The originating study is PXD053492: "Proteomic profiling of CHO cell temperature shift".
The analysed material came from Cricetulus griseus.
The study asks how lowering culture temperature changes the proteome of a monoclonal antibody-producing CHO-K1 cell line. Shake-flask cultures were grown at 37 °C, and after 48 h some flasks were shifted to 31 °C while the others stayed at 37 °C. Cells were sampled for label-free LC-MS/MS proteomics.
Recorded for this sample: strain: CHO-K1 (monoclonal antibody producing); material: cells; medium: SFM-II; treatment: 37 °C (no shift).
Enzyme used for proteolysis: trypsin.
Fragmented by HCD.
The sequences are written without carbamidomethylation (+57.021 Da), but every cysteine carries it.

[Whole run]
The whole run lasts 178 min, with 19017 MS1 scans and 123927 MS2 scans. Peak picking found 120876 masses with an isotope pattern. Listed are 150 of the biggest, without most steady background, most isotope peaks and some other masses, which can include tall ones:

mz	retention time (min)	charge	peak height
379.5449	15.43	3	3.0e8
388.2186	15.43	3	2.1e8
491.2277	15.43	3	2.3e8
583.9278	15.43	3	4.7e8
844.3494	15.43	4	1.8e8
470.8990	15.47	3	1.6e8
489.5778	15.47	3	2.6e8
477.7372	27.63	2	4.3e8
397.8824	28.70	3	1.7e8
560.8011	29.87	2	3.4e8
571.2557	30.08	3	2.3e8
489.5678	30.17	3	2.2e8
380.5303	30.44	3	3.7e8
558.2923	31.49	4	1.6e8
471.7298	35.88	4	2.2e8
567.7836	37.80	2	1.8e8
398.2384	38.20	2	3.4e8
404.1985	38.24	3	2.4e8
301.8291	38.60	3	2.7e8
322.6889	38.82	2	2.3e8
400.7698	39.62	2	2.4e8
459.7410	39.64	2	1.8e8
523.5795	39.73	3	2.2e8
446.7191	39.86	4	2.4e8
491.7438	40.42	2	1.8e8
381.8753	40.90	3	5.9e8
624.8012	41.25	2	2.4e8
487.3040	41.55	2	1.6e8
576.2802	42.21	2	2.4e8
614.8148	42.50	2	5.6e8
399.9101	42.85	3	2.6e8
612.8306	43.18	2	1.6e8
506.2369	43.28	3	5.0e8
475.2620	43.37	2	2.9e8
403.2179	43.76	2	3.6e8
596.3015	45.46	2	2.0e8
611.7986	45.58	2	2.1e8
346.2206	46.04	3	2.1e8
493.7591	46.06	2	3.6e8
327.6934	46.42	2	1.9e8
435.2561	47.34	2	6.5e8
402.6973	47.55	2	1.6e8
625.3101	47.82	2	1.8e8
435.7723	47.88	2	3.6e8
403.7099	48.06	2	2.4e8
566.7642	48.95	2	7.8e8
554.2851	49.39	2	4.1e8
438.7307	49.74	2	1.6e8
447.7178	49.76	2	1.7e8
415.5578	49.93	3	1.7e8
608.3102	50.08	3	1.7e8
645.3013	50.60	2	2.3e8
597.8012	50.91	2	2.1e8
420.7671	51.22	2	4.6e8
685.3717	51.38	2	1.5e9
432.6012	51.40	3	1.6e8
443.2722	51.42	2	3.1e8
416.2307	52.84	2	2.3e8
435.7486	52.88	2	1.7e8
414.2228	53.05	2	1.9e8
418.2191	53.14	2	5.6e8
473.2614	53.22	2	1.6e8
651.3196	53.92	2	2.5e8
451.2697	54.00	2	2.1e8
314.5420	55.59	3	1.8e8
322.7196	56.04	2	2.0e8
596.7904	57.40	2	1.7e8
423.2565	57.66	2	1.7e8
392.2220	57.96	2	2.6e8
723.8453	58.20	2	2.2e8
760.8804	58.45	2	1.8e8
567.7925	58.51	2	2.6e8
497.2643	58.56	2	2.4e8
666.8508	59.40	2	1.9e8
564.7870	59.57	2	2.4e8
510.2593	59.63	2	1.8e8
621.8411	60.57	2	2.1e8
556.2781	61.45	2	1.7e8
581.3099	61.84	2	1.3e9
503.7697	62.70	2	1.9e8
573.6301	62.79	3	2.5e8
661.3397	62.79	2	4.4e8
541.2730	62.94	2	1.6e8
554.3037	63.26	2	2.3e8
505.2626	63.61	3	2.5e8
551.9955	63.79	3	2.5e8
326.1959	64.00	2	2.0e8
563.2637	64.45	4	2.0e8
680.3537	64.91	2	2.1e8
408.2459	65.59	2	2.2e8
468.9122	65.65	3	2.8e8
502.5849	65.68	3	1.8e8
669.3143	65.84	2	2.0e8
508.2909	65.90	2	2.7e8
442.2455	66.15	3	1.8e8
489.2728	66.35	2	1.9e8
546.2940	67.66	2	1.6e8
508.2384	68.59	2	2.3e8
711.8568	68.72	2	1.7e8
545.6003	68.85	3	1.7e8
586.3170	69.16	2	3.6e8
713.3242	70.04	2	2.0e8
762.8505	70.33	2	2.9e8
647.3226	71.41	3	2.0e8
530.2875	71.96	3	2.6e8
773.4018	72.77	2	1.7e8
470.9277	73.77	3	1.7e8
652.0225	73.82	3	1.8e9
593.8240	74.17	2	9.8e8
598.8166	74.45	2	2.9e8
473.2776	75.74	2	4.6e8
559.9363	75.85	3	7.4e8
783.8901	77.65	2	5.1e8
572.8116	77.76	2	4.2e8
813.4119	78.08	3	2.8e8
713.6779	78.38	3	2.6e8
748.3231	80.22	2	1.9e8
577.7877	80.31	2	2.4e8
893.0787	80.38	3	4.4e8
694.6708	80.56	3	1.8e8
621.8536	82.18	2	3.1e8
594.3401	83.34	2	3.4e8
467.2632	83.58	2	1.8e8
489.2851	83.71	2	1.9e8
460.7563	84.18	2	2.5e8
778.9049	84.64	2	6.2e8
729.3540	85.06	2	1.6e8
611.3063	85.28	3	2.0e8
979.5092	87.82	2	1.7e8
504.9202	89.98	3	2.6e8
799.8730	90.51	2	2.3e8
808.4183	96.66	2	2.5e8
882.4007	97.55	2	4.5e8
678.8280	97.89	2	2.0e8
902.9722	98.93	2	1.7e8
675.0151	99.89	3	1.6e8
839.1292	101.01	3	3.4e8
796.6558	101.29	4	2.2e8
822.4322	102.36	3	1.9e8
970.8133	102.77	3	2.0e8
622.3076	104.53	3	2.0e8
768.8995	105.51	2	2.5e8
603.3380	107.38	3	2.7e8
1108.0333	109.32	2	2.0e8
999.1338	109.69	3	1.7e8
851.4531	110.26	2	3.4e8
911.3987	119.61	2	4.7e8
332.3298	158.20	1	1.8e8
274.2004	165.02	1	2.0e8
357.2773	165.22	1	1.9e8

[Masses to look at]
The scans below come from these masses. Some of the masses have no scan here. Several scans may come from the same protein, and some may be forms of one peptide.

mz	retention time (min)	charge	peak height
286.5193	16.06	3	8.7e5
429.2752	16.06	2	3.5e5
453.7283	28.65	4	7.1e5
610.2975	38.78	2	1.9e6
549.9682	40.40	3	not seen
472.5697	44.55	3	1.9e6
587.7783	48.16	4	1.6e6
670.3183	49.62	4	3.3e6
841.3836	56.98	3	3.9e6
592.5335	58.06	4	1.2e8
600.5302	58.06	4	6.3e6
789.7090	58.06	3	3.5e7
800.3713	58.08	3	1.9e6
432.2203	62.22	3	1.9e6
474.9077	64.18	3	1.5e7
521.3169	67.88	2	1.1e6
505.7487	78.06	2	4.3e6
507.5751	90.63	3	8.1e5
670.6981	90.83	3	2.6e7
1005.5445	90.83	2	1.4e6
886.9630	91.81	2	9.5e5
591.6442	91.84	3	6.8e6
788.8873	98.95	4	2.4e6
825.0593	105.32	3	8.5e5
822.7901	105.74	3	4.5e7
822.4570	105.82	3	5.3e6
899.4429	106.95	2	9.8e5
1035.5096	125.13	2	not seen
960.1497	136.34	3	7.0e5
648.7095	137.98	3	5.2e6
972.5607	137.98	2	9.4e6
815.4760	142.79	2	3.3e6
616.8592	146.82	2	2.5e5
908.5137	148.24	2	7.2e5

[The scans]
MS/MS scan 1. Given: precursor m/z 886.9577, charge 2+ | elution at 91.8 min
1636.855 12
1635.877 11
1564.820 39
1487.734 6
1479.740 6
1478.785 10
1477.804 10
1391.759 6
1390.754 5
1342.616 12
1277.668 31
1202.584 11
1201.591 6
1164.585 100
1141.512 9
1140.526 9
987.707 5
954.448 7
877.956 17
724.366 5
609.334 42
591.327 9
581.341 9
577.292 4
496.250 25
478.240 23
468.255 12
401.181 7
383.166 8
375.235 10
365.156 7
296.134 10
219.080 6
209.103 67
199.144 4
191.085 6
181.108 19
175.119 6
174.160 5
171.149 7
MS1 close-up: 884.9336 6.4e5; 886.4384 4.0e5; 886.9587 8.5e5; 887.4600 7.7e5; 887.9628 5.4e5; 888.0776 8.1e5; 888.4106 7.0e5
Leading candidate: HASSILPITEFSDISR (confidence 99%)
Source protein: Lamina-associated polypeptide 2, isoforms beta/delta/epsilon/gamma (H671_1g3499, A0A061ILB0)
Identified fragments:
- y1, 175.119
- a2, 181.108
- b2, 209.103
- b3, 296.134
- b4-H2O, 365.156
- y3, 375.235
- b4, 383.166
- a5, 468.255
- b5-H2O, 478.240
- b5, 496.250
- y5, 577.292
- a6, 581.341
- b6-H2O, 591.327
- b6, 609.334
- y6, 724.366
- parent-H2O^2+, 877.956
- y8, 954.448
- y10, 1164.585
- y11, 1277.668
- y12, 1390.754
- y12 M+1, 1391.759
- y14, 1564.820

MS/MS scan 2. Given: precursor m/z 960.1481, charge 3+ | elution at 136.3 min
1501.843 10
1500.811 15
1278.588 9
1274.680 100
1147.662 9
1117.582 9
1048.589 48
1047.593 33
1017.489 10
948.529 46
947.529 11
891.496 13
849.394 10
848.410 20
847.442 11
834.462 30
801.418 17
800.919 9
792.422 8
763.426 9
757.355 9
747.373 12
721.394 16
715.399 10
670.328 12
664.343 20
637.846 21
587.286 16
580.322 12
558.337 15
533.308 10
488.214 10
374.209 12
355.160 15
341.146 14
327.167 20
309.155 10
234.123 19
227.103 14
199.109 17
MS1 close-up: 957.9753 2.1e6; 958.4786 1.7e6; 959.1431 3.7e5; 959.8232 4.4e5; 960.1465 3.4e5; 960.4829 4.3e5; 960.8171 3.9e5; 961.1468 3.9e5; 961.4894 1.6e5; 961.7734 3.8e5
Leading candidate: NFPDQFVTITDPTQPETIAVMSWIK (confidence 90%)
Source protein: Carboxypeptidase D (A0A8C2QK35)
Identified fragments:
- internal PT, 199.109
- internal PE, 227.103
- a2, 234.123
- internal PTQ-H2O, 309.155
- internal PTQ, 327.167
- internal PDQ, 341.146
- internal QPE, 355.160
- internal FPDQ, 488.214
- y4, 533.308
- y10-H2O^2+, 580.322
- internal PDQFV, 587.286
- y11^2+, 637.846
- y5, 664.343
- y6, 763.426
- y14-NH3^2+, 792.422
- y14^2+, 800.919
- y7, 834.462
- b7, 848.410
- y8, 947.529
- y9, 1048.589
- y11, 1274.680
- b11, 1278.588

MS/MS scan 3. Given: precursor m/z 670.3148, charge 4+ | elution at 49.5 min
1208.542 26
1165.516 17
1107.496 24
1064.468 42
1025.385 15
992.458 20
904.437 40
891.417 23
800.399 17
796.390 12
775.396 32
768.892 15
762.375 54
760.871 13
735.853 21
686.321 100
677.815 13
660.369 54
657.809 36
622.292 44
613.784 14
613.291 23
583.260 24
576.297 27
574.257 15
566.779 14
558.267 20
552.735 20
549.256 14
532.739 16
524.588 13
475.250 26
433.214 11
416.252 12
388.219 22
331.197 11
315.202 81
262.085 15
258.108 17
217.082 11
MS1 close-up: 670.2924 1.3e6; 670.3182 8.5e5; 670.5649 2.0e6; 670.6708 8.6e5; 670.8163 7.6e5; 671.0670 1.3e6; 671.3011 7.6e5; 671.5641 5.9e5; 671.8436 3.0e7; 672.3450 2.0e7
Leading candidate: RIEHNQSYSQAGVTDTEWTSGPSK (confidence 99%)
Source protein: Lamina-associated polypeptide 2, isoforms beta/delta/epsilon/gamma (H671_1g3499, A0A061ILB0)
Identified fragments:
- internal TD, 217.082
- y3, 331.197
- y4, 388.219
- b7^2+, 433.214
- y5, 475.250
- b14^3+, 524.588
- b9-H2O^2+, 549.256
- b9^2+, 558.267
- y6, 576.297
- b10-H2O^2+, 613.291
- b10-NH3^2+, 613.784
- b10^2+, 622.292
- b11^2+, 657.809
- b12-NH3^2+, 677.815
- b12^2+, 686.321
- b13^2+, 735.853
- y7, 762.375
- y8, 891.417
- y9, 992.458
- y10, 1107.496
- b21-H2O^2+, 1165.516
- y11, 1208.542

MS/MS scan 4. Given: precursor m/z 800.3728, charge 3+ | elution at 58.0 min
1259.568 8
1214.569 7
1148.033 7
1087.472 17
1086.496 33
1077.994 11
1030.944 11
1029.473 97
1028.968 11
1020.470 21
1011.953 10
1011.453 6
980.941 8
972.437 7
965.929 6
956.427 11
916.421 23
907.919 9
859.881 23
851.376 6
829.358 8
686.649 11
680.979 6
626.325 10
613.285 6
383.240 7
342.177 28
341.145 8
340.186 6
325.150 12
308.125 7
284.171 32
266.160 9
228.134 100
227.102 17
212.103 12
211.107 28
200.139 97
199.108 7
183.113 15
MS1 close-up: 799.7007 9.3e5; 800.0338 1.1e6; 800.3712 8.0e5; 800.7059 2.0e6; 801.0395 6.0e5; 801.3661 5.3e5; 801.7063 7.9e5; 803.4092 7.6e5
Leading candidate: NLNPELGTDTDKEQW(+31.99)NEVHK (confidence 35%)
Source protein: L-lactate dehydrogenase (I79_017480, G3I255), if the peptide is right
Identified fragments:
- internal PE-CO, 199.108
- a2, 200.139
- b2-NH3, 211.107
- internal NP, 212.103
- internal PE, 227.102
- b2, 228.134
- y2-H2O, 266.160
- y2, 284.171
- b3-NH3, 325.150
- internal PEL, 340.186
- internal NPE, 341.145
- b3, 342.177
- y3, 383.240
- internal PELGTD, 613.285
- y5, 626.325
- y17^3+, 686.649
- y14-NH3^2+, 851.376
- y14^2+, 859.881
- y15-NH3^2+, 907.919
- y15^2+, 916.421
- y16^2+, 980.941
- y17-H2O^2+, 1020.470
- y17^2+, 1029.473
- y18-NH3^2+, 1077.994
- y18^2+, 1086.496

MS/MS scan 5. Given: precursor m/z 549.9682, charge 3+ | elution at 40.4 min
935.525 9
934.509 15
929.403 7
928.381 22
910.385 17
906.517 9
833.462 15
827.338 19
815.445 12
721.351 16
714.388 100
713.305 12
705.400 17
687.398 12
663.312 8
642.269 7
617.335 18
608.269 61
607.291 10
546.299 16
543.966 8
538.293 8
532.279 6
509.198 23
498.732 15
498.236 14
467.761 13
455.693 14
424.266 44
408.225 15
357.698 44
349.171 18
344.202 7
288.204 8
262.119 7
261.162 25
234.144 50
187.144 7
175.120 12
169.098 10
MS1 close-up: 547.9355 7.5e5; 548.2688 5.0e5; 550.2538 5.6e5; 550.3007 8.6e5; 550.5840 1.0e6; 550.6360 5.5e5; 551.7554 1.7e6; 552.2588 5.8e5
Leading candidate: RPVAPPSQTPAGNLSR (confidence 99%)
Source protein: U5 small nuclear ribonucleoprotein TSSC4 (Tssc4, A0A9J7FSW6)
Identified fragments:
- internal AP, 169.098
- y1, 175.120
- b5^2+, 261.162
- b7-H2O^2+, 344.202
- y7^2+, 357.698
- y8^2+, 408.225
- b4, 424.266
- b9^2+, 467.761
- parent-H2O^3+, 543.966
- y5, 546.299
- y6, 617.335
- b7-H2O, 687.398
- b7, 705.400
- y7, 714.388
- y8, 815.445
- b8, 833.462
- a9, 906.517
- b9, 934.509

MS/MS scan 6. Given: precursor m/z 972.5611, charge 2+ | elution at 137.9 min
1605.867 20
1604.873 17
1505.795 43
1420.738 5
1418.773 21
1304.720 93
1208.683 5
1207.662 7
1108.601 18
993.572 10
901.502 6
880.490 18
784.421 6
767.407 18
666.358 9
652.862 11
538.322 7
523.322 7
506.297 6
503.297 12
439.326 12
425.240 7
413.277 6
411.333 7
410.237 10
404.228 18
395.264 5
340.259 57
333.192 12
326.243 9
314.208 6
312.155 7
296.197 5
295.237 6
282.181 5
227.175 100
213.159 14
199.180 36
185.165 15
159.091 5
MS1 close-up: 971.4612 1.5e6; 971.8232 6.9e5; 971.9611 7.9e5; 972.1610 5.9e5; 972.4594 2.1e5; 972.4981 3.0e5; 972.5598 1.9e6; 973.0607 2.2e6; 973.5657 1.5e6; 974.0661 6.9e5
Leading candidate: LLIVSNPVDILTYVAWK (confidence 95%)
Source protein: L-lactate dehydrogenase (I79_017480, G3I255)
Identified fragments:
- Imm-W, 159.091
- internal IV-CO, 185.165
- a2, 199.180
- internal IV, 213.159
- b2, 227.175
- internal PVD, 312.155
- internal LIV, 326.243
- y2, 333.192
- b3, 340.259
- y3, 404.228
- a4, 411.333
- internal LIVS, 413.277
- internal PVDI, 425.240
- b4, 439.326
- y4, 503.297
- internal PVDIL, 538.322
- y11^2+, 652.862
- y5, 666.358
- y6, 767.407
- y7, 880.490
- y8, 993.572
- y9, 1108.601
- y10, 1207.662
- y11, 1304.720
- y12, 1418.773
- y13, 1505.795
- y14, 1604.873
- y14 M+1, 1605.867

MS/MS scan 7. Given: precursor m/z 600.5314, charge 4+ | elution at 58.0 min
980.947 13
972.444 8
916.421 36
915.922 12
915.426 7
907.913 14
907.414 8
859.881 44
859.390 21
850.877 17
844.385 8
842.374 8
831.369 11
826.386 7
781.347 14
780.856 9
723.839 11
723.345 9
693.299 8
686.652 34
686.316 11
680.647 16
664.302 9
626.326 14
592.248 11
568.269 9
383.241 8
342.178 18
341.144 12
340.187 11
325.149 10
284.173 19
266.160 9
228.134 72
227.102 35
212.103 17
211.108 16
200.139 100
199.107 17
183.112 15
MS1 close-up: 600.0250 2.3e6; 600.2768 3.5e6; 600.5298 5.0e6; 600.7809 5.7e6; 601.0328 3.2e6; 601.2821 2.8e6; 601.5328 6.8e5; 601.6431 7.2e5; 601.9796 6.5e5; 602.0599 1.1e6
Leading candidate: NLNPELGTDTDKEQW(+31.99)NEVHK (confidence 90%)
Source protein: L-lactate dehydrogenase (I79_017480, G3I255)
Identified fragments:
- internal PE-CO, 199.107
- a2, 200.139
- b2-NH3, 211.108
- internal NP, 212.103
- internal PE, 227.102
- b2, 228.134
- y2-H2O, 266.160
- y2, 284.173
- b3-NH3, 325.149
- internal PEL, 340.187
- internal NPE, 341.144
- b3, 342.178
- y3, 383.241
- b5, 568.269
- y5, 626.326
- y10-NH3^2+, 664.302
- y17^3+, 686.652
- y11^2+, 723.345
- y12^2+, 780.856
- y6-H2O, 826.386
- y13^2+, 831.369
- y6, 844.385
- y14-H2O^2+, 850.877
- y14^2+, 859.881
- y15-H2O^2+, 907.414
- y15-NH3^2+, 907.913
- y15^2+, 916.421
- y7, 972.444
- y16^2+, 980.947

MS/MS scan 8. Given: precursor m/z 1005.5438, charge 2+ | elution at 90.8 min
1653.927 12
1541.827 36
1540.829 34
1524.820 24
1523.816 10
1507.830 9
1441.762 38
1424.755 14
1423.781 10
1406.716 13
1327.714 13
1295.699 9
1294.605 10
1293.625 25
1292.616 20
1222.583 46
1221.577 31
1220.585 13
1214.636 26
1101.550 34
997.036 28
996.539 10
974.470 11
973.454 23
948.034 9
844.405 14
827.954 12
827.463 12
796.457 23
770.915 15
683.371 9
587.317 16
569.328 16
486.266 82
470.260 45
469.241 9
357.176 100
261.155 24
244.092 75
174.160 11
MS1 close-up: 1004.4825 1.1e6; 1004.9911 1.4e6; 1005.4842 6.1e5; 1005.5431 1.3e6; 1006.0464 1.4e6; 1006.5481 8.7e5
Leading candidate: DQLIVNLLKEEQTPQNK (confidence 99%)
Source protein: L-lactate dehydrogenase (I79_017480, G3I255)
Identified fragments:
- b2, 244.092
- y2, 261.155
- b3, 357.176
- y4-NH3, 469.241
- b4, 470.260
- y4, 486.266
- b5, 569.328
- y5, 587.317
- b6, 683.371
- y13^2+, 770.915
- b7, 796.457
- y14^2+, 827.463
- y7, 844.405
- y16^2+, 948.034
- y8, 973.454
- parent-H2O^2+, 996.539
- parent-NH3^2+, 997.036
- y9, 1101.550
- y10, 1214.636
- y11, 1327.714
- b12, 1423.781
- y12, 1441.762
- y13-NH3, 1523.816
- b13, 1524.820
- y13, 1540.829
- y13 M+1, 1541.827
- y14, 1653.927

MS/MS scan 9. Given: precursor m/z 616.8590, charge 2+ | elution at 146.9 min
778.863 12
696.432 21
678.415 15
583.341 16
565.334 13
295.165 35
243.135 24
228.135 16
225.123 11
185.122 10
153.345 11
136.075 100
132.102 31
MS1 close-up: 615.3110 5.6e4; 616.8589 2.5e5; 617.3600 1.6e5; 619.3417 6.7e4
Leading candidate: ELLLNLIEYL (confidence 99%)
Source protein: Carboxypeptidase D (A0A8C2QK35)
Identified fragments:
- y1, 132.102
- Imm-Y, 136.075
- b2-H2O, 225.123
- internal LN, 228.135
- b2, 243.135
- y2, 295.165
- b5-H2O, 565.334
- b5, 583.341
- b6-H2O, 678.415
- b6, 696.432

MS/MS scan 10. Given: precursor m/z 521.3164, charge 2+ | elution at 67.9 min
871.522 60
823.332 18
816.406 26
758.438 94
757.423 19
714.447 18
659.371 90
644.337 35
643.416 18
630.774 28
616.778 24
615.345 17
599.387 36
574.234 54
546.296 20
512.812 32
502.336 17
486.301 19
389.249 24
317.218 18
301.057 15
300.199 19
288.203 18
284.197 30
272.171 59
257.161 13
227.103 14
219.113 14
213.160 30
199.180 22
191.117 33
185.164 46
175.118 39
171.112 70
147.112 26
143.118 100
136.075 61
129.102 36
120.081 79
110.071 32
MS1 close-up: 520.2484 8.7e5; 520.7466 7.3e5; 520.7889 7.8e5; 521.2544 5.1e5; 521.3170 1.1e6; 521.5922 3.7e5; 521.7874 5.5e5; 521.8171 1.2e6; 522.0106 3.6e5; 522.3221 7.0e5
Leading candidate: AVIVLNDGIK (confidence 99%)
Source protein: Carboxypeptidase D (A0A8C2QK35)
Identified fragments:
- y1-H2O, 129.102
- a2, 143.118
- y1, 147.112
- b2, 171.112
- b3, 284.197
- y3, 317.218
- y6, 659.371
- y7, 758.438
- y8, 871.522

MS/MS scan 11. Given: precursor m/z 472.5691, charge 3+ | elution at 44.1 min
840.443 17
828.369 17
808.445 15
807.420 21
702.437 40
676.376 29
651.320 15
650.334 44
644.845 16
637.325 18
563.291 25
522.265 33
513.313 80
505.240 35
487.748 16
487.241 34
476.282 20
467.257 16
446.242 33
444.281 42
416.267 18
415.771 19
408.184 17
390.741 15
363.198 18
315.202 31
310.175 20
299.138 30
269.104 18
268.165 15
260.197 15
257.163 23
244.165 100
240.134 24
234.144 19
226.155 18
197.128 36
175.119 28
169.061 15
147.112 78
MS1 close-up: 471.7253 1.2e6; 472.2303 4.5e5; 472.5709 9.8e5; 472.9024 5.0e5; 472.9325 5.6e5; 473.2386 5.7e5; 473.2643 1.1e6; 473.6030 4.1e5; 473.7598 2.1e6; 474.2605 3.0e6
Leading candidate: EGQKPPEGFMAPK (confidence 99%)
Source protein: Bifunctional 3'-phosphoadenosine 5'-phosphosulfate synthase 1 (LOC118238042, A0A8C2MWZ9)
Identified fragments:
- y1, 147.112
- b2-H2O, 169.061
- y2-H2O, 226.155
- y2, 244.165
- y3, 315.202
- y4, 446.242
- y9^2+, 487.241
- b5-H2O, 522.265
- b6, 637.325
- y6, 650.334

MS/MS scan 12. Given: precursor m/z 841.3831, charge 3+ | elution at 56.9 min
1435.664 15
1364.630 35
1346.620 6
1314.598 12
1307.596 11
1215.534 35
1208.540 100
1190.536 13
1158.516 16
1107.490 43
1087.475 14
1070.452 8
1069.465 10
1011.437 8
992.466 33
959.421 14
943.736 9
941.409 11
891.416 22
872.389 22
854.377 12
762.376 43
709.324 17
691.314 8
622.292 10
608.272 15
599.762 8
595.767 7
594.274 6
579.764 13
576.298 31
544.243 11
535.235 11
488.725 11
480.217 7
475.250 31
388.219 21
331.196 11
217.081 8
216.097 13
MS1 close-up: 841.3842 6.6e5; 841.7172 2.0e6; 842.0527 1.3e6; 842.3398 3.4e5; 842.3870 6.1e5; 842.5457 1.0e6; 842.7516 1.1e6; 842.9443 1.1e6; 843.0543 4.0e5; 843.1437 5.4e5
Compared with scan 3, this peptide measures about 156.10 Da lighter. Recurring here: that scan's y4, y5, y6, y7, y8, y9, y10 and y11. Shifted by that mass, divided by the ion's charge: that scan's b9^2+ to 480.217 (b8^2+ here), b10^2+ to 544.243 (b9^2+ here), b11^2+ to 579.764 (b10^2+ here), b12^2+ to 608.272 (b11^2+ here).
Leading candidate: IEHNQSYSQAGVTDTEWTSGPSK (confidence 99%)
Source protein: Lamina-associated polypeptide 2, isoforms beta/delta/epsilon/gamma (H671_1g3499, A0A061ILB0)
Identified fragments:
- internal QS, 216.097
- internal TD, 217.081
- y3, 331.196
- y4, 388.219
- y5, 475.250
- b8^2+, 480.217
- b9-H2O^2+, 535.235
- b9^2+, 544.243
- y6, 576.298
- b10^2+, 579.764
- y11-H2O^2+, 595.767
- b11-NH3^2+, 599.762
- b11^2+, 608.272
- b5, 622.292
- b6-H2O, 691.314
- b6, 709.324
- y7, 762.376
- b7-H2O, 854.377
- b7, 872.389
- y8, 891.416
- b8-H2O, 941.409
- b8, 959.421
- y9, 992.466
- b9-H2O, 1069.465
- b9-NH3, 1070.452
- b9, 1087.475
- y10, 1107.490
- b10, 1158.516
- y11-H2O, 1190.536
- y11, 1208.540
- b11, 1215.534
- y12, 1307.596
- b12, 1314.598
- y13-H2O, 1346.620
- y13, 1364.630
- y14, 1435.664

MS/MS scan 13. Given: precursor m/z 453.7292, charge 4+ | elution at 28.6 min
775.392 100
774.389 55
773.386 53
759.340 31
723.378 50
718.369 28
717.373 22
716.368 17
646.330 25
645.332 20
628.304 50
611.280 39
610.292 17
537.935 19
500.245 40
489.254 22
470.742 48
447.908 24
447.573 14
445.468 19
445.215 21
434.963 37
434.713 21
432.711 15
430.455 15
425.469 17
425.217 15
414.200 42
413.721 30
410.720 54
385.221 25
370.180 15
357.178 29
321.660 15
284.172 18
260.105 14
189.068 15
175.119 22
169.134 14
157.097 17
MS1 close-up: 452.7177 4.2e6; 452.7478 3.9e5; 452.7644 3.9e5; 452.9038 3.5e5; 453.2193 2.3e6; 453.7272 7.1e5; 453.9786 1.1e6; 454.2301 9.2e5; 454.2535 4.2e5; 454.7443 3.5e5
Leading candidate: NPVHNGHALLMQDTHK (confidence 90%)
Source protein: Bifunctional 3'-phosphoadenosine 5'-phosphosulfate synthase 1 (LOC118238042, A0A8C2MWZ9)
Identified fragments:
- y2, 284.172
- y3, 385.221
- b8^2+, 414.200
- y15^4+, 425.217
- y15^4+ M+1, 425.469
- b9^2+, 470.742
- y4, 500.245
- y5-H2O, 610.292
- y5-NH3, 611.280
- y5, 628.304
- y6, 759.340

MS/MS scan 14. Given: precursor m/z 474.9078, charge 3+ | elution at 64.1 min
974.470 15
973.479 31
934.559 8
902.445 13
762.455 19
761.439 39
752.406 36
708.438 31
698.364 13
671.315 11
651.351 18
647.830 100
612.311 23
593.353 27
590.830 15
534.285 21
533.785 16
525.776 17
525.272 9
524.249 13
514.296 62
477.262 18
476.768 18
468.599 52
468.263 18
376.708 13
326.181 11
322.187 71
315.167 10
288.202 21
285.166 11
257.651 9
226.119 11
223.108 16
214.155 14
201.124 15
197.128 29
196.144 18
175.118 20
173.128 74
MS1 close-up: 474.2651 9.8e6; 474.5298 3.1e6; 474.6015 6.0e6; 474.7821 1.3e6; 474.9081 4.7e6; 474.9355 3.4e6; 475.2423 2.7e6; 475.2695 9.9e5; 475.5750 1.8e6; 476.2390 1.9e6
Leading candidate: GAAGRPLEFSDFR (confidence 99%)
Source protein: Lamina-associated polypeptide 2, isoforms beta/delta/epsilon/gamma (H671_1g3499, A0A061ILB0)
Identified fragments:
- y1, 175.118
- internal AGR, 285.166
- y2, 322.187
- b8^2+, 376.708
- y4, 524.249
- y10^2+, 612.311
- y11^2+, 647.830
- y5, 671.315
- b8, 752.406

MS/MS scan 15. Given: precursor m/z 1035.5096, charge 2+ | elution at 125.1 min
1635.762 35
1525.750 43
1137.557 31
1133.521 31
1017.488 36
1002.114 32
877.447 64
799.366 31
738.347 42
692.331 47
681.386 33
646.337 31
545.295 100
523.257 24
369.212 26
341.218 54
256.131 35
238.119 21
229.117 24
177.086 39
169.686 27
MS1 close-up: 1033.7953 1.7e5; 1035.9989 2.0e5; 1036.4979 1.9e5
Leading candidate: DILKEMFPYEASTPTGISA (confidence 90%)
Source protein: Lamina-associated polypeptide 2, isoforms beta/delta/epsilon/gamma (H671_1g3499, A0A061ILB0)
Identified fragments:
- y2, 177.086
- b2, 229.117
- internal PTGI, 369.212
- y6, 545.295
- y7, 646.337
- b7, 877.447
- b9, 1137.557

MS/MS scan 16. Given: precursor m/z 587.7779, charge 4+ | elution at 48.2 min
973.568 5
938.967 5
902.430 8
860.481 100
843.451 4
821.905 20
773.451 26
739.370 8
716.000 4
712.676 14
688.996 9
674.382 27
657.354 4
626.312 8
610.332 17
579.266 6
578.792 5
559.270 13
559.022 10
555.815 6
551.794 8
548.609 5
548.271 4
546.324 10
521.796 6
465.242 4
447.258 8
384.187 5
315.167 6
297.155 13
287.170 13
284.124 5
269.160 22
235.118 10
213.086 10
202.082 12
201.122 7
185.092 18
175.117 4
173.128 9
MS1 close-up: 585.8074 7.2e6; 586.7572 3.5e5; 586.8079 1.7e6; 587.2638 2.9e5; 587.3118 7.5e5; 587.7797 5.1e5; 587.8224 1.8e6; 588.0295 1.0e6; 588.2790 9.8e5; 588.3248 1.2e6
Leading candidate: DPAGMPHPETGKDLYEPTHGAK (confidence 90%)
Source protein: Bifunctional 3'-phosphoadenosine 5'-phosphosulfate synthase 1 (LOC118238042, A0A8C2MWZ9)
Identified fragments:
- a2, 185.092
- y2-NH3, 201.122
- b2, 213.086
- internal TGK-H2O, 269.160
- b3, 284.124
- internal TGK, 287.170
- y6-NH3^2+, 297.155
- y15^3+, 548.271
- y15^3+ M+1, 548.609
- y21^4+, 559.022
- y21^4+ M+1, 559.270
- y6, 610.332
- y17^3+, 626.312
- y19^3+, 688.996
- y20^3+, 712.676
- y7, 739.370
- y15^2+, 821.905
- y8, 902.430
- y17^2+, 938.967
Likely co-fragmented peptide: GGSISVQVNSVK/2 at m/z 587.82, with b3 202.082, b4 315.167, y4 447.258, y5 546.324, y6 674.382, y7 773.451, y8 860.481, y9 973.568

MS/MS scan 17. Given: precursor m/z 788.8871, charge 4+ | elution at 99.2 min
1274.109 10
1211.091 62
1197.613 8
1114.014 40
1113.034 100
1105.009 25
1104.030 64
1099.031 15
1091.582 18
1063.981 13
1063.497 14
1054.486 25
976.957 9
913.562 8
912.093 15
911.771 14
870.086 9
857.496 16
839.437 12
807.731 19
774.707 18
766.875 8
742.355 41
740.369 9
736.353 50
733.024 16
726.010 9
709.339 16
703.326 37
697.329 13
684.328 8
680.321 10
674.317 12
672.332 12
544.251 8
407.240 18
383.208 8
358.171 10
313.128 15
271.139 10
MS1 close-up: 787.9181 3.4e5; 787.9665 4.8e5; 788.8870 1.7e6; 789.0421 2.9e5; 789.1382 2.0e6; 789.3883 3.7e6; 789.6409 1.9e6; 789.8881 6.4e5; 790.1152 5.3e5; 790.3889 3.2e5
Leading candidate: LGVHPLSCHGWVLGEHGDSSVPVWSGVNVA (confidence 60%)
Source protein: L-lactate dehydrogenase (I79_017480, G3I255), if the peptide is right
Identified fragments:
- internal GVN, 271.139
- internal SGVN, 358.171
- internal PVW, 383.208
- b4, 407.240
- b12^2+, 672.332
- b19^3+, 680.321
- b20^3+, 709.339
- b21^3+, 742.355
- b22^3+, 774.707
- b23^3+, 807.731
- b20-H2O^2+, 1054.486
- b20^2+, 1063.497
- b21-H2O^2+, 1104.030
- b21^2+, 1113.034
- b23^2+, 1211.091

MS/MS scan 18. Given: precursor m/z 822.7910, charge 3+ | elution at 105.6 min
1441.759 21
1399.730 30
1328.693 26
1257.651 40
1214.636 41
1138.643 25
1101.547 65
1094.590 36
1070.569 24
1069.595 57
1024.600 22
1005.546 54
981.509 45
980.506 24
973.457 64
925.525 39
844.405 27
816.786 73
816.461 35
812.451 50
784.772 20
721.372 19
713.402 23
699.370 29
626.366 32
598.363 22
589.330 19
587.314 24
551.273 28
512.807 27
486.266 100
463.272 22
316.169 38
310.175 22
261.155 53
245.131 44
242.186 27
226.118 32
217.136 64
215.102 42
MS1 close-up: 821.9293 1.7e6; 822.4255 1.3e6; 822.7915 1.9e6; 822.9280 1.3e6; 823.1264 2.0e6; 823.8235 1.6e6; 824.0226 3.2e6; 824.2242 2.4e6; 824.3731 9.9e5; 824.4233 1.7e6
Against scan 8, the neutral mass is about 456.28 Da heavier. Shared peaks include scan 8's y2, y4, y5, y8, y9, y10 and y12.
Leading candidate: (+43.01)-ATLKDQLIVNLLKEEQTPQNK (confidence 80%); or ATLK(+43.01)DQLIVNLLKEEQTPQNK (confidence 5%)
The fragments leave the site open.
Source protein: L-lactate dehydrogenase (I79_017480, G3I255)
Identified fragments for the leading candidate:
- internal PQ, 226.118
- internal LK, 242.186
- y2, 261.155
- y4, 486.266
- y5, 587.314
- y18^3+, 713.402
- y20^3+, 784.772
- parent-H2O^3+, 816.786
- y8, 973.457
- y17^2+, 1005.546
- y18^2+, 1069.595
- y9, 1101.547
- y10, 1214.636
- y12, 1441.759

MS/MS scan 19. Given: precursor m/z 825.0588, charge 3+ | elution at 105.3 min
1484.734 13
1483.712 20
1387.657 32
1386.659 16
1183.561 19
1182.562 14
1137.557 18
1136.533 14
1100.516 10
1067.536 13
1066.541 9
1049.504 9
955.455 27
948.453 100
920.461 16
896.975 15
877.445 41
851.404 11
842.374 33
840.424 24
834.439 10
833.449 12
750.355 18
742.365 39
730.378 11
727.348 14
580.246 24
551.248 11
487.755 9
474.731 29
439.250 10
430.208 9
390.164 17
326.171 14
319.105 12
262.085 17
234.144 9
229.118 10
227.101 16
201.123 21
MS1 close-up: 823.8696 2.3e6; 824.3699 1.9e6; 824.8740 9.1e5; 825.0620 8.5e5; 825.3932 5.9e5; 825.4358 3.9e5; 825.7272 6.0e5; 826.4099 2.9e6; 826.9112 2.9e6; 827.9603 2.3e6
Against scan 15, this peptide measures about 403.15 Da heavier. Shared peaks include scan 15's b2, b7 and b9. Moved by the same mass: scan 15's y2 to 580.246 (y5 here), y6 to 948.453 (y9 here), y7 to 1049.504 (y10 here).
Leading candidate: DILKEMFPYEASTPTGISASCR (confidence 99%)
Source protein: Lamina-associated polypeptide 2, isoforms beta/delta/epsilon/gamma (H671_1g3499, A0A061ILB0)
Identified fragments:
- a2, 201.123
- b2, 229.118
- internal ASC, 319.105
- internal PYE, 390.164
- y9^2+, 474.731
- b8^2+, 487.755
- y5, 580.246
- b6, 730.378
- y7, 750.355
- y8, 851.404
- b7, 877.445
- y9, 948.453
- y10, 1049.504
- y11, 1136.533
- b9, 1137.557

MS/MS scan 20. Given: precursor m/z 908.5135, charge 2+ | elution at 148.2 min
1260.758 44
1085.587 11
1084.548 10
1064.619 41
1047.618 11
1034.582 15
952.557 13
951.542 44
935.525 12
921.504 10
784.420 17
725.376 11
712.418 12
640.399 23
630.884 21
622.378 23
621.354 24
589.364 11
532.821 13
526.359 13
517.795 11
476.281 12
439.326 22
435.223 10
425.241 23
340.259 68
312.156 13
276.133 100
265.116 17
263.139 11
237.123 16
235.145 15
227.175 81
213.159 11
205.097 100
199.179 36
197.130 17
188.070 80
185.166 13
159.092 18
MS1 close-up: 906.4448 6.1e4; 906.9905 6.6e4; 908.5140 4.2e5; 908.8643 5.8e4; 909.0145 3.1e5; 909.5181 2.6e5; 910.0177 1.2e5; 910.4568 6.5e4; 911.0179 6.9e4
Compared with scan 6, this peptide measures about 128.10 Da lighter. The peaks in common include that scan's b2, b3 and b4. Moved by the same mass: scan 6's y2 to 205.097 (y1 here), y3 to 276.133 (y2 here).
Leading candidate: LLIVSNPVDILTYVAW (confidence 75%); or ILIVSNPVDILTYVAW (confidence 25%)
Leucine and isoleucine cannot be told apart here.
Source protein: L-lactate dehydrogenase (I79_017480, G3I255)
Identified fragments for the leading candidate:
- Imm-W, 159.092
- internal IV-CO, 185.166
- internal PV, 197.130
- a2, 199.179
- y1, 205.097
- internal IV, 213.159
- b2, 227.175
- internal YV-CO, 235.145
- internal TY-CO, 237.123
- internal YV, 263.139
- internal TY, 265.116
- y2, 276.133
- internal PVD, 312.156
- b3, 340.259
- internal PVDI, 425.241
- internal TYVA, 435.223
- b4, 439.326
- b5, 526.359
- b6, 640.399
- b9, 951.542
- b10-NH3, 1047.618
- b10, 1064.619
- b12-H2O, 1260.758

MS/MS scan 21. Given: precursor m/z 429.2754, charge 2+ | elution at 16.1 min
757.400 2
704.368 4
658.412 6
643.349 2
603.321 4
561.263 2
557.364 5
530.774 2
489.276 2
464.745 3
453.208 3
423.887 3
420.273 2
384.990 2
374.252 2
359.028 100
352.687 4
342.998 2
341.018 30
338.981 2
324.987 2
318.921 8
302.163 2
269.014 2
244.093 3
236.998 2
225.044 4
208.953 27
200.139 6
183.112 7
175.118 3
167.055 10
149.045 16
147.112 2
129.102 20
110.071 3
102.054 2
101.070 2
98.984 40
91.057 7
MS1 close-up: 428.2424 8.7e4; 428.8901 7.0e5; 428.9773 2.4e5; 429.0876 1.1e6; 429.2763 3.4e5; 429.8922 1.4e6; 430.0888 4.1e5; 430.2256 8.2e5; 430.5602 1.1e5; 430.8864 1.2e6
Leading candidate: AKTPVTLK (confidence 90%)
Source protein: Lamina-associated polypeptide 2, isoforms beta/delta/epsilon/gamma (H671_1g3499, A0A061ILB0)
Identified fragments:
- y1-H2O, 129.102
- y1, 147.112
- b2-NH3, 183.112
- b2, 200.139
- parent-H2O^2+, 420.273
- y5, 557.364
- y6, 658.412

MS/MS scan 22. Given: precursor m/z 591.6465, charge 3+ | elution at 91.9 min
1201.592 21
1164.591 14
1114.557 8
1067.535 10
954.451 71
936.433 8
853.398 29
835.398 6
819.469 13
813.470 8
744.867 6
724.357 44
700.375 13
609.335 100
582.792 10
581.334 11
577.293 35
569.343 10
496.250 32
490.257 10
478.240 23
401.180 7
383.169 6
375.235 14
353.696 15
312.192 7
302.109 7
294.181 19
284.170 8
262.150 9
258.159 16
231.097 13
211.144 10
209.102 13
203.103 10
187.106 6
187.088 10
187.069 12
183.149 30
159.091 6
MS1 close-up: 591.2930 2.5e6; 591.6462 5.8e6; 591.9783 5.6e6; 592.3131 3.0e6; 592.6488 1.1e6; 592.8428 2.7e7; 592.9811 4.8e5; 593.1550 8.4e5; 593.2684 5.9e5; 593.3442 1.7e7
Same neutral mass as scan 1, at another charge and at about the same time. Shared peaks include that scan's b4, b5, b6, y3, y5, y6, y8 and y10.
Leading candidate: HASSILPITEFSDISR (confidence 90%)
Source protein: Lamina-associated polypeptide 2, isoforms beta/delta/epsilon/gamma (H671_1g3499, A0A061ILB0)
Identified fragments:
- internal LP-CO, 183.149
- internal TE-CO, 203.103
- b2, 209.102
- internal LP, 211.144
- internal TE, 231.097
- y2, 262.150
- internal PIT-H2O, 294.181
- internal PIT, 312.192
- b7^2+, 353.696
- y3, 375.235
- b4, 383.169
- b5-H2O, 478.240
- y4, 490.257
- b5, 496.250
- y5, 577.293
- y10^2+, 582.792
- b6, 609.335
- y6, 724.357
- b8, 819.469
- y7-H2O, 835.398
- y7, 853.398
- y8-H2O, 936.433
- y8, 954.451
- y9, 1067.535
- y10, 1164.591
Likely co-fragmented peptide: VWDAVSGDELMTLAHK/3 at m/z 591.29, with y2 284.170, b3 401.180, y5 569.343, y6 700.375, y10 1114.557, y11 1201.592

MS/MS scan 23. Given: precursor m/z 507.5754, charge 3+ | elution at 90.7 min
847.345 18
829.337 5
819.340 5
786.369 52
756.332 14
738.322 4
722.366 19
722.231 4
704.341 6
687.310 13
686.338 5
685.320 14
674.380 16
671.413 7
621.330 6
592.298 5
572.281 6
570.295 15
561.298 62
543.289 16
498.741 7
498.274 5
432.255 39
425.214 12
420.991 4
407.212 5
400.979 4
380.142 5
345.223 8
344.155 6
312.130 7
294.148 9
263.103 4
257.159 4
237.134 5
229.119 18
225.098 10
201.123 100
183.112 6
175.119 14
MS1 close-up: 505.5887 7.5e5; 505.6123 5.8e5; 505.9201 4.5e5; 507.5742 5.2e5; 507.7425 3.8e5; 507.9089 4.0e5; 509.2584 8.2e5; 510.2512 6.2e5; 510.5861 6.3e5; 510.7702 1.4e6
Leading candidate: SHSIFDCLESAVR (confidence 99%)
Source protein: U5 small nuclear ribonucleoprotein TSSC4 (Tssc4, A0A9J7FSW6)
Identified fragments:
- y1, 175.119
- internal SI-H2O, 183.112
- internal SI, 201.123
- b2, 225.098
- y2-NH3, 257.159
- internal FD, 263.103
- b3, 312.130
- b6^2+, 344.155
- y3, 345.223
- b4, 425.214
- y4, 432.255
- y5-H2O, 543.289
- y5, 561.298
- b5, 572.281
- y6, 674.380
- b6, 687.310
- a7, 819.340
- b7, 847.345

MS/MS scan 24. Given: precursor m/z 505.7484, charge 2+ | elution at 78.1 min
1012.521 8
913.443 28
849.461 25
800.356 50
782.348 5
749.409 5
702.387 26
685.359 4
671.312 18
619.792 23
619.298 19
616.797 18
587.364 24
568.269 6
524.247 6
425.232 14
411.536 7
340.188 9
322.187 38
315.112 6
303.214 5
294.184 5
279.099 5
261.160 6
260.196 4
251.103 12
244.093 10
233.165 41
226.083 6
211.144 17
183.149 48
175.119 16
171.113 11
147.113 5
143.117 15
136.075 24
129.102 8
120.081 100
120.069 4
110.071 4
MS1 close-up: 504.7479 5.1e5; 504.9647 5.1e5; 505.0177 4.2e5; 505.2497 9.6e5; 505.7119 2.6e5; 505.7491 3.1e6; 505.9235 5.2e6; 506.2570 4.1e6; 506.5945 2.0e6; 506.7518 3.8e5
Against scan 14, this peptide measures about 412.22 Da lighter. Shared peaks include that scan's y1, y2, y4 and y5. Shifted by that mass: scan 14's b8 to 340.188 (b3 here).
Leading candidate: PLEFSDFR (confidence 99%)
Source protein: Lamina-associated polypeptide 2, isoforms beta/delta/epsilon/gamma (H671_1g3499, A0A061ILB0)
Identified fragments:
- Imm-F, 120.081
- y1, 175.119
- a2, 183.149
- b2, 211.144
- y2, 322.187
- b3, 340.188
- y4, 524.247
- y5, 671.312
- y6-H2O, 782.348
- y6, 800.356
- y7, 913.443

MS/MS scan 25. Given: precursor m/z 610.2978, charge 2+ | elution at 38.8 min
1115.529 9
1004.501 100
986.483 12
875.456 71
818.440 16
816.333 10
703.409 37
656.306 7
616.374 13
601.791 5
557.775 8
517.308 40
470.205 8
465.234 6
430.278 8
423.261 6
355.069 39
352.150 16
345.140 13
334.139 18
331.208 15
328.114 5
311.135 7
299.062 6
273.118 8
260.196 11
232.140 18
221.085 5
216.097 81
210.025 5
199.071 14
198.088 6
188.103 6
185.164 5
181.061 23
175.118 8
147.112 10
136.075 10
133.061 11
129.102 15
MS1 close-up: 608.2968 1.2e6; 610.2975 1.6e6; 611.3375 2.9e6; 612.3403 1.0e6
Leading candidate: SQEGDSVSVVGR (confidence 99%)
Source protein: Carboxypeptidase D (A0A8C2QK35)
Identified fragments:
- y1, 175.118
- a2, 188.103
- b2-H2O, 198.088
- b2-NH3, 199.071
- b2, 216.097
- y2, 232.140
- b3-NH3, 328.114
- y3, 331.208
- b3, 345.140
- y4, 430.278
- y5, 517.308
- y11-H2O^2+, 557.775
- y6, 616.374
- y7, 703.409
- y8, 818.440
- y9, 875.456
- y10-H2O, 986.483
- y10, 1004.501
- y11-NH3, 1115.529

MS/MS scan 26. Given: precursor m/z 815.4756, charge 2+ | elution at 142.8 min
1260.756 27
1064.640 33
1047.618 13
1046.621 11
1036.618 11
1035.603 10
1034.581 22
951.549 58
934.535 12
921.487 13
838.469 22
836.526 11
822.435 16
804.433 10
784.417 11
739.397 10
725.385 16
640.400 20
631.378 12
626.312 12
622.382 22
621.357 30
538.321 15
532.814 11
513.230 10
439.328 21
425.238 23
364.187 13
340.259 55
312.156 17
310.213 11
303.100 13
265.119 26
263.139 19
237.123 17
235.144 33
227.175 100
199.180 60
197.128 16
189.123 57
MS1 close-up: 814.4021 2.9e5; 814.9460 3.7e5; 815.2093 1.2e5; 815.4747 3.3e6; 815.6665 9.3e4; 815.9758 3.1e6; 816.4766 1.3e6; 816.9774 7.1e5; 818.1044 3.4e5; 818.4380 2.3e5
Against scan 6, this peptide measures about 314.17 Da lighter. Recurring here: scan 6's b2, b3 and b4. Shifted by that mass: that scan's y4 to 189.123 (y2 here).
Leading candidate: LLIVSNPVDILTYVA (confidence 75%); or ILIVSNPVDILTYVA (confidence 25%)
Leucine and isoleucine cannot be told apart here.
Source protein: L-lactate dehydrogenase (I79_017480, G3I255)
Identified fragments for the leading candidate:
- y2, 189.123
- internal PV, 197.128
- a2, 199.180
- b2, 227.175
- internal YV-CO, 235.144
- internal TY-CO, 237.123
- internal YV, 263.139
- internal TY, 265.119
- internal PVD, 312.156
- b3, 340.259
- internal TYV, 364.187
- internal PVDI, 425.238
- b4, 439.328
- internal PVDIL, 538.321
- b6, 640.400
- b8, 836.526
- b9, 951.549
- b10-H2O, 1046.621
- b10-H2O M+1, 1047.618
- b10, 1064.640
- b12-H2O, 1260.756

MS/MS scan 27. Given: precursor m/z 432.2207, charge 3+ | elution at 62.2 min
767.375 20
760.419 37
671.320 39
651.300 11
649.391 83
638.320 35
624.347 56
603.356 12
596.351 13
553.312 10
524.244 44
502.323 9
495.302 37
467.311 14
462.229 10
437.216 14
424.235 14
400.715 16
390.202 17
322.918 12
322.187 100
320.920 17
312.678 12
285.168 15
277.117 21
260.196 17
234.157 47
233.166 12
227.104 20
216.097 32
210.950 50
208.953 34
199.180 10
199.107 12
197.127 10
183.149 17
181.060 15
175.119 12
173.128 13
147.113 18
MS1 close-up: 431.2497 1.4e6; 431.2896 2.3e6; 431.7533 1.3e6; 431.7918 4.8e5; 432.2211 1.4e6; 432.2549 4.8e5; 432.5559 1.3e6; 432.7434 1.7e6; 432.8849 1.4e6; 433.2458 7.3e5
Against scan 14, the neutral mass is about 128.06 Da lighter. Recurring here: scan 14's y1, y2, y4 and y5. Moved by the same mass, divided by the ion's charge: that scan's b8 to 624.347 (b6 here), b8^2+ to 312.678 (b6^2+ here).
Leading candidate: AGRPLEFSDFR (confidence 99%)
Source protein: Lamina-associated polypeptide 2, isoforms beta/delta/epsilon/gamma (H671_1g3499, A0A061ILB0)
Identified fragments:
- y1, 175.119
- b3, 285.168
- b6^2+, 312.678
- y2, 322.187
- internal LEF, 390.202
- y3, 437.216
- a5, 467.311
- b5, 495.302
- y4, 524.244
- a6, 596.351
- b6, 624.347
- y5, 671.320

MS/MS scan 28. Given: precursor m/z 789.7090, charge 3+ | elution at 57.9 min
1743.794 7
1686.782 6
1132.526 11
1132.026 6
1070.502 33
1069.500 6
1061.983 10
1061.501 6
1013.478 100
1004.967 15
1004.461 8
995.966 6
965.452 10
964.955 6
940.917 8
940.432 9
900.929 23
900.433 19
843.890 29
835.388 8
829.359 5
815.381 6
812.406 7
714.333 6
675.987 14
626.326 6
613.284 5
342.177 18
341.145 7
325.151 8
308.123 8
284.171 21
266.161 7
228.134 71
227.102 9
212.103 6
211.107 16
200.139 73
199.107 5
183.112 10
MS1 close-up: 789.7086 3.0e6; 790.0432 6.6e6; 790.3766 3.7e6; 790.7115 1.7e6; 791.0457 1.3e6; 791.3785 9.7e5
Compared with scan 7, the neutral mass is about 31.99 Da lighter. Shared peaks include that scan's b2, b3, y2 and y5. Moved by the same mass, divided by the ion's charge: scan 7's y6 to 812.406, y13^2+ to 815.381, y14^2+ to 843.890, y15^2+ to 900.433, y16^2+ to 964.955.
Leading candidate: NLNPELGTDTDKEQWNEVHK (confidence 99%)
Source protein: L-lactate dehydrogenase (I79_017480, G3I255)
Identified fragments:
- internal PE-CO, 199.107
- a2, 200.139
- b2-NH3, 211.107
- internal NP, 212.103
- internal PE, 227.102
- b2, 228.134
- y2-H2O, 266.161
- y2, 284.171
- b3-NH3, 325.151
- internal NPE, 341.145
- b3, 342.177
- internal PELGTD, 613.284
- y5, 626.326
- y17^3+, 675.987
- b13^2+, 714.333
- y6, 812.406
- y13^2+, 815.381
- y14^2+, 843.890
- y15^2+, 900.433
- y15^2+ M+1, 900.929
- y16^2+, 964.955
- y16^2+ M+1, 965.452
- y17-NH3^2+, 1004.967
- y17^2+, 1013.478
- y18-H2O^2+, 1061.501
- y18-NH3^2+, 1061.983
- y8, 1069.500
- y18^2+, 1070.502
- y14, 1686.782

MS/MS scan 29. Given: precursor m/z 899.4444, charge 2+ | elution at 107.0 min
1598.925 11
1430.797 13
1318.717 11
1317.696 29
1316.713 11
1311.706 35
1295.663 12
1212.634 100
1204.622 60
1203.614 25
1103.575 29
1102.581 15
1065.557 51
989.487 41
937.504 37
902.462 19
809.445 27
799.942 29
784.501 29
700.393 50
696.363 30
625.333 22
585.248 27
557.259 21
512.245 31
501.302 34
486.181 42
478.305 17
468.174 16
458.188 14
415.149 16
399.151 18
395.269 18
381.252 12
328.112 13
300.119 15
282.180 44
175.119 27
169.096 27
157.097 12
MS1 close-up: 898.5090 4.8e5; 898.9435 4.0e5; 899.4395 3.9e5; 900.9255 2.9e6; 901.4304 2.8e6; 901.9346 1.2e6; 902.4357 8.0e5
Leading candidate: SPDDAVFQQIALSYSR picked at isotope +1 (confidence 99%)
Source protein: Carboxypeptidase D (A0A8C2QK35)
Identified fragments:
- a2, 157.097
- y1, 175.119
- b3, 300.119
- internal PDD, 328.112
- internal PDDA, 399.151
- b4, 415.149
- a5, 458.188
- b5-H2O, 468.174
- b5, 486.181
- y4, 512.245
- b6, 585.248
- y5, 625.333
- y6, 696.363
- y7, 809.445
- y8, 937.504
- y9, 1065.557
- y10, 1212.634
- y11, 1311.706

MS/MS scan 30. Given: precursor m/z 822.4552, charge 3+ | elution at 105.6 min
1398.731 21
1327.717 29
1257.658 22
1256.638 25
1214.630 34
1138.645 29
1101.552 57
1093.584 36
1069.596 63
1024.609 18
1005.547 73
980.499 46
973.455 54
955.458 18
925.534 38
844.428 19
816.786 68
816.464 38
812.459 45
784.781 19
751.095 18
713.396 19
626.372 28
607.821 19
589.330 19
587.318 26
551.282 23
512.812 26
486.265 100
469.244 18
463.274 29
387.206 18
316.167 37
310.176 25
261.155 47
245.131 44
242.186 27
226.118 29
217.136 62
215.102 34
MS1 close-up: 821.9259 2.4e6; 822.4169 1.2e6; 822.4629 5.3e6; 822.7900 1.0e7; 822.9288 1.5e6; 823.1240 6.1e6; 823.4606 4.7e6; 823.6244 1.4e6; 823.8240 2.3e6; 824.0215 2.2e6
Against scan 8, the neutral mass is about 455.27 Da heavier. Recurring here: scan 8's y2, y4, y5, y8, y9, y10 and y11. Moved by the same mass: scan 8's b3 to 812.459 (b7 here), b4 to 925.534 (b8 here), b5 to 1024.609 (b9 here), b6 to 1138.645 (b10 here).
Leading candidate: (+42.01)-ATLKDQLIVNLLKEEQTPQNK (confidence 99%)
Source protein: L-lactate dehydrogenase (I79_017480, G3I255)
Identified fragments:
- b2, 215.102
- internal PQ, 226.118
- internal LK, 242.186
- y2, 261.155
- b3-H2O, 310.176
- b8^2+, 463.274
- y4-NH3, 469.244
- y4, 486.265
- b9^2+, 512.812
- y9^2+, 551.282
- y5, 587.318
- y10^2+, 607.821
- b11^2+, 626.372
- y18^3+, 713.396
- y19^3+, 751.095
- b7, 812.459
- parent-H2O^3+, 816.464
- parent-NH3^3+, 816.786
- y7, 844.428
- b8, 925.534
- y8-H2O, 955.458
- y8, 973.455
- y17^2+, 1005.547
- b9, 1024.609
- y18^2+, 1069.596
- y9, 1101.552
- b10, 1138.645
- y10, 1214.630
- y11, 1327.717
Likely co-fragmented peptide: MLAAYLYEVSQLKN/2 at m/z 821.92, with b2 245.131, b3 316.167, b4 387.206, y5 589.330, y8 980.499, y9 1093.584, y12 1398.731

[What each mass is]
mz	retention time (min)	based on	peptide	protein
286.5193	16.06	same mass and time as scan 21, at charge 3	AKTPVTLK	Lamina-associated polypeptide 2, isoforms beta/delta/epsilon/gamma (A0A061ILB0)
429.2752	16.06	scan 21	AKTPVTLK	Lamina-associated polypeptide 2, isoforms beta/delta/epsilon/gamma (A0A061ILB0)
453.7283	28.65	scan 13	NPVHNGHALLMQDTHK	Bifunctional 3'-phosphoadenosine 5'-phosphosulfate synthase 1 (A0A8C2MWZ9)
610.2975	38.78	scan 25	SQEGDSVSVVGR	Carboxypeptidase D (A0A8C2QK35)
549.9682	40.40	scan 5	RPVAPPSQTPAGNLSR	Tssc4
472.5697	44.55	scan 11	EGQKPPEGFMAPK	Bifunctional 3'-phosphoadenosine 5'-phosphosulfate synthase 1 (A0A8C2MWZ9)
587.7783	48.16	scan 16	DPAGMPHPETGKDLYEPTHGAK	Bifunctional 3'-phosphoadenosine 5'-phosphosulfate synthase 1 (A0A8C2MWZ9)
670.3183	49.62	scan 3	RIEHNQSYSQAGVTDTEWTSGPSK	Lamina-associated polypeptide 2, isoforms beta/delta/epsilon/gamma (A0A061ILB0)
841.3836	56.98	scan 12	IEHNQSYSQAGVTDTEWTSGPSK	Lamina-associated polypeptide 2, isoforms beta/delta/epsilon/gamma (A0A061ILB0)
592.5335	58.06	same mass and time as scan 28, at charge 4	NLNPELGTDTDKEQWNEVHK	L-lactate dehydrogenase (G3I255)
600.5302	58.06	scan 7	NLNPELGTDTDKEQW(+31.99)NEVHK	L-lactate dehydrogenase (G3I255)
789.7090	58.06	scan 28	NLNPELGTDTDKEQWNEVHK	L-lactate dehydrogenase (G3I255)
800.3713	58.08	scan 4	NLNPELGTDTDKEQW(+31.99)NEVHK (only a guess)	L-lactate dehydrogenase (G3I255), if the peptide is right
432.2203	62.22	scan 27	AGRPLEFSDFR	Lamina-associated polypeptide 2, isoforms beta/delta/epsilon/gamma (A0A061ILB0)
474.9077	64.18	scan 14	GAAGRPLEFSDFR	Lamina-associated polypeptide 2, isoforms beta/delta/epsilon/gamma (A0A061ILB0)
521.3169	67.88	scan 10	AVIVLNDGIK	Carboxypeptidase D (A0A8C2QK35)
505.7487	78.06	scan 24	PLEFSDFR	Lamina-associated polypeptide 2, isoforms beta/delta/epsilon/gamma (A0A061ILB0)
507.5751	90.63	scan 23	SHSIFDCLESAVR	Tssc4
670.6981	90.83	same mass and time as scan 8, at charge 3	DQLIVNLLKEEQTPQNK	L-lactate dehydrogenase (G3I255)
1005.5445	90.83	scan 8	DQLIVNLLKEEQTPQNK	L-lactate dehydrogenase (G3I255)
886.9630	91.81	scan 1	HASSILPITEFSDISR	Lamina-associated polypeptide 2, isoforms beta/delta/epsilon/gamma (A0A061ILB0)
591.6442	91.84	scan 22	HASSILPITEFSDISR	Lamina-associated polypeptide 2, isoforms beta/delta/epsilon/gamma (A0A061ILB0)
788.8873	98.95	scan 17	LGVHPLSCHGWVLGEHGDSSVPVWSGVNVA (uncertain)	L-lactate dehydrogenase (G3I255), if the peptide is right
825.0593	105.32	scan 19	DILKEMFPYEASTPTGISASCR	Lamina-associated polypeptide 2, isoforms beta/delta/epsilon/gamma (A0A061ILB0)
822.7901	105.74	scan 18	(+43.01)-ATLKDQLIVNLLKEEQTPQNK (site uncertain)	L-lactate dehydrogenase (G3I255)
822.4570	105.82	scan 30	(+42.01)-ATLKDQLIVNLLKEEQTPQNK	L-lactate dehydrogenase (G3I255)
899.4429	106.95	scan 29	SPDDAVFQQIALSYSR picked at isotope +1	Carboxypeptidase D (A0A8C2QK35)
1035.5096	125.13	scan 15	DILKEMFPYEASTPTGISA	Lamina-associated polypeptide 2, isoforms beta/delta/epsilon/gamma (A0A061ILB0)
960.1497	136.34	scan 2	NFPDQFVTITDPTQPETIAVMSWIK	Carboxypeptidase D (A0A8C2QK35)
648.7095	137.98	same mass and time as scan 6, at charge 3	LLIVSNPVDILTYVAWK	L-lactate dehydrogenase (G3I255)
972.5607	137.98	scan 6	LLIVSNPVDILTYVAWK	L-lactate dehydrogenase (G3I255)
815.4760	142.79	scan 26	LLIVSNPVDILTYVA (I or L uncertain)	L-lactate dehydrogenase (G3I255)
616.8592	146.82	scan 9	ELLLNLIEYL	Carboxypeptidase D (A0A8C2QK35)
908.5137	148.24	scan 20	LLIVSNPVDILTYVAW (I or L uncertain)	L-lactate dehydrogenase (G3I255)

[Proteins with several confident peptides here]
- Scans 1, 3, 12, 14, 15, 19, 21, 22, 24 and 27: 9 peptides of Lamina-associated polypeptide 2, isoforms beta/delta/epsilon/gamma (H671_1g3499, A0A061ILB0). These scans cover residues 718-725, 728-751, 816-831, 855-876 and 881-893 of its 965 residues.
- Scans 2, 9, 10, 25 and 29: 5 peptides of Carboxypeptidase D (A0A8C2QK35). These scans cover residues 571-580, 613-624, 635-659, 693-708 and 1228-1237 of its 1378 residues.
- Scans 5 and 23: 2 peptides of U5 small nuclear ribonucleoprotein TSSC4 (Tssc4, A0A9J7FSW6). These scans cover residues 90-102 and 121-136 of its 317 residues.
- Scans 6, 7, 8, 18, 20, 26, 28 and 30: 6 peptides of L-lactate dehydrogenase (I79_017480, G3I255). These scans cover residues 31-51, 162-178 and 263-282 of its 382 residues. Scans 4 and 17 may belong here too.
- Scans 11, 13 and 16: 3 peptides of Bifunctional 3'-phosphoadenosine 5'-phosphosulfate synthase 1 (LOC118238042, A0A8C2MWZ9). These scans cover residues 422-437, 523-544 and 597-609 of its 624 residues.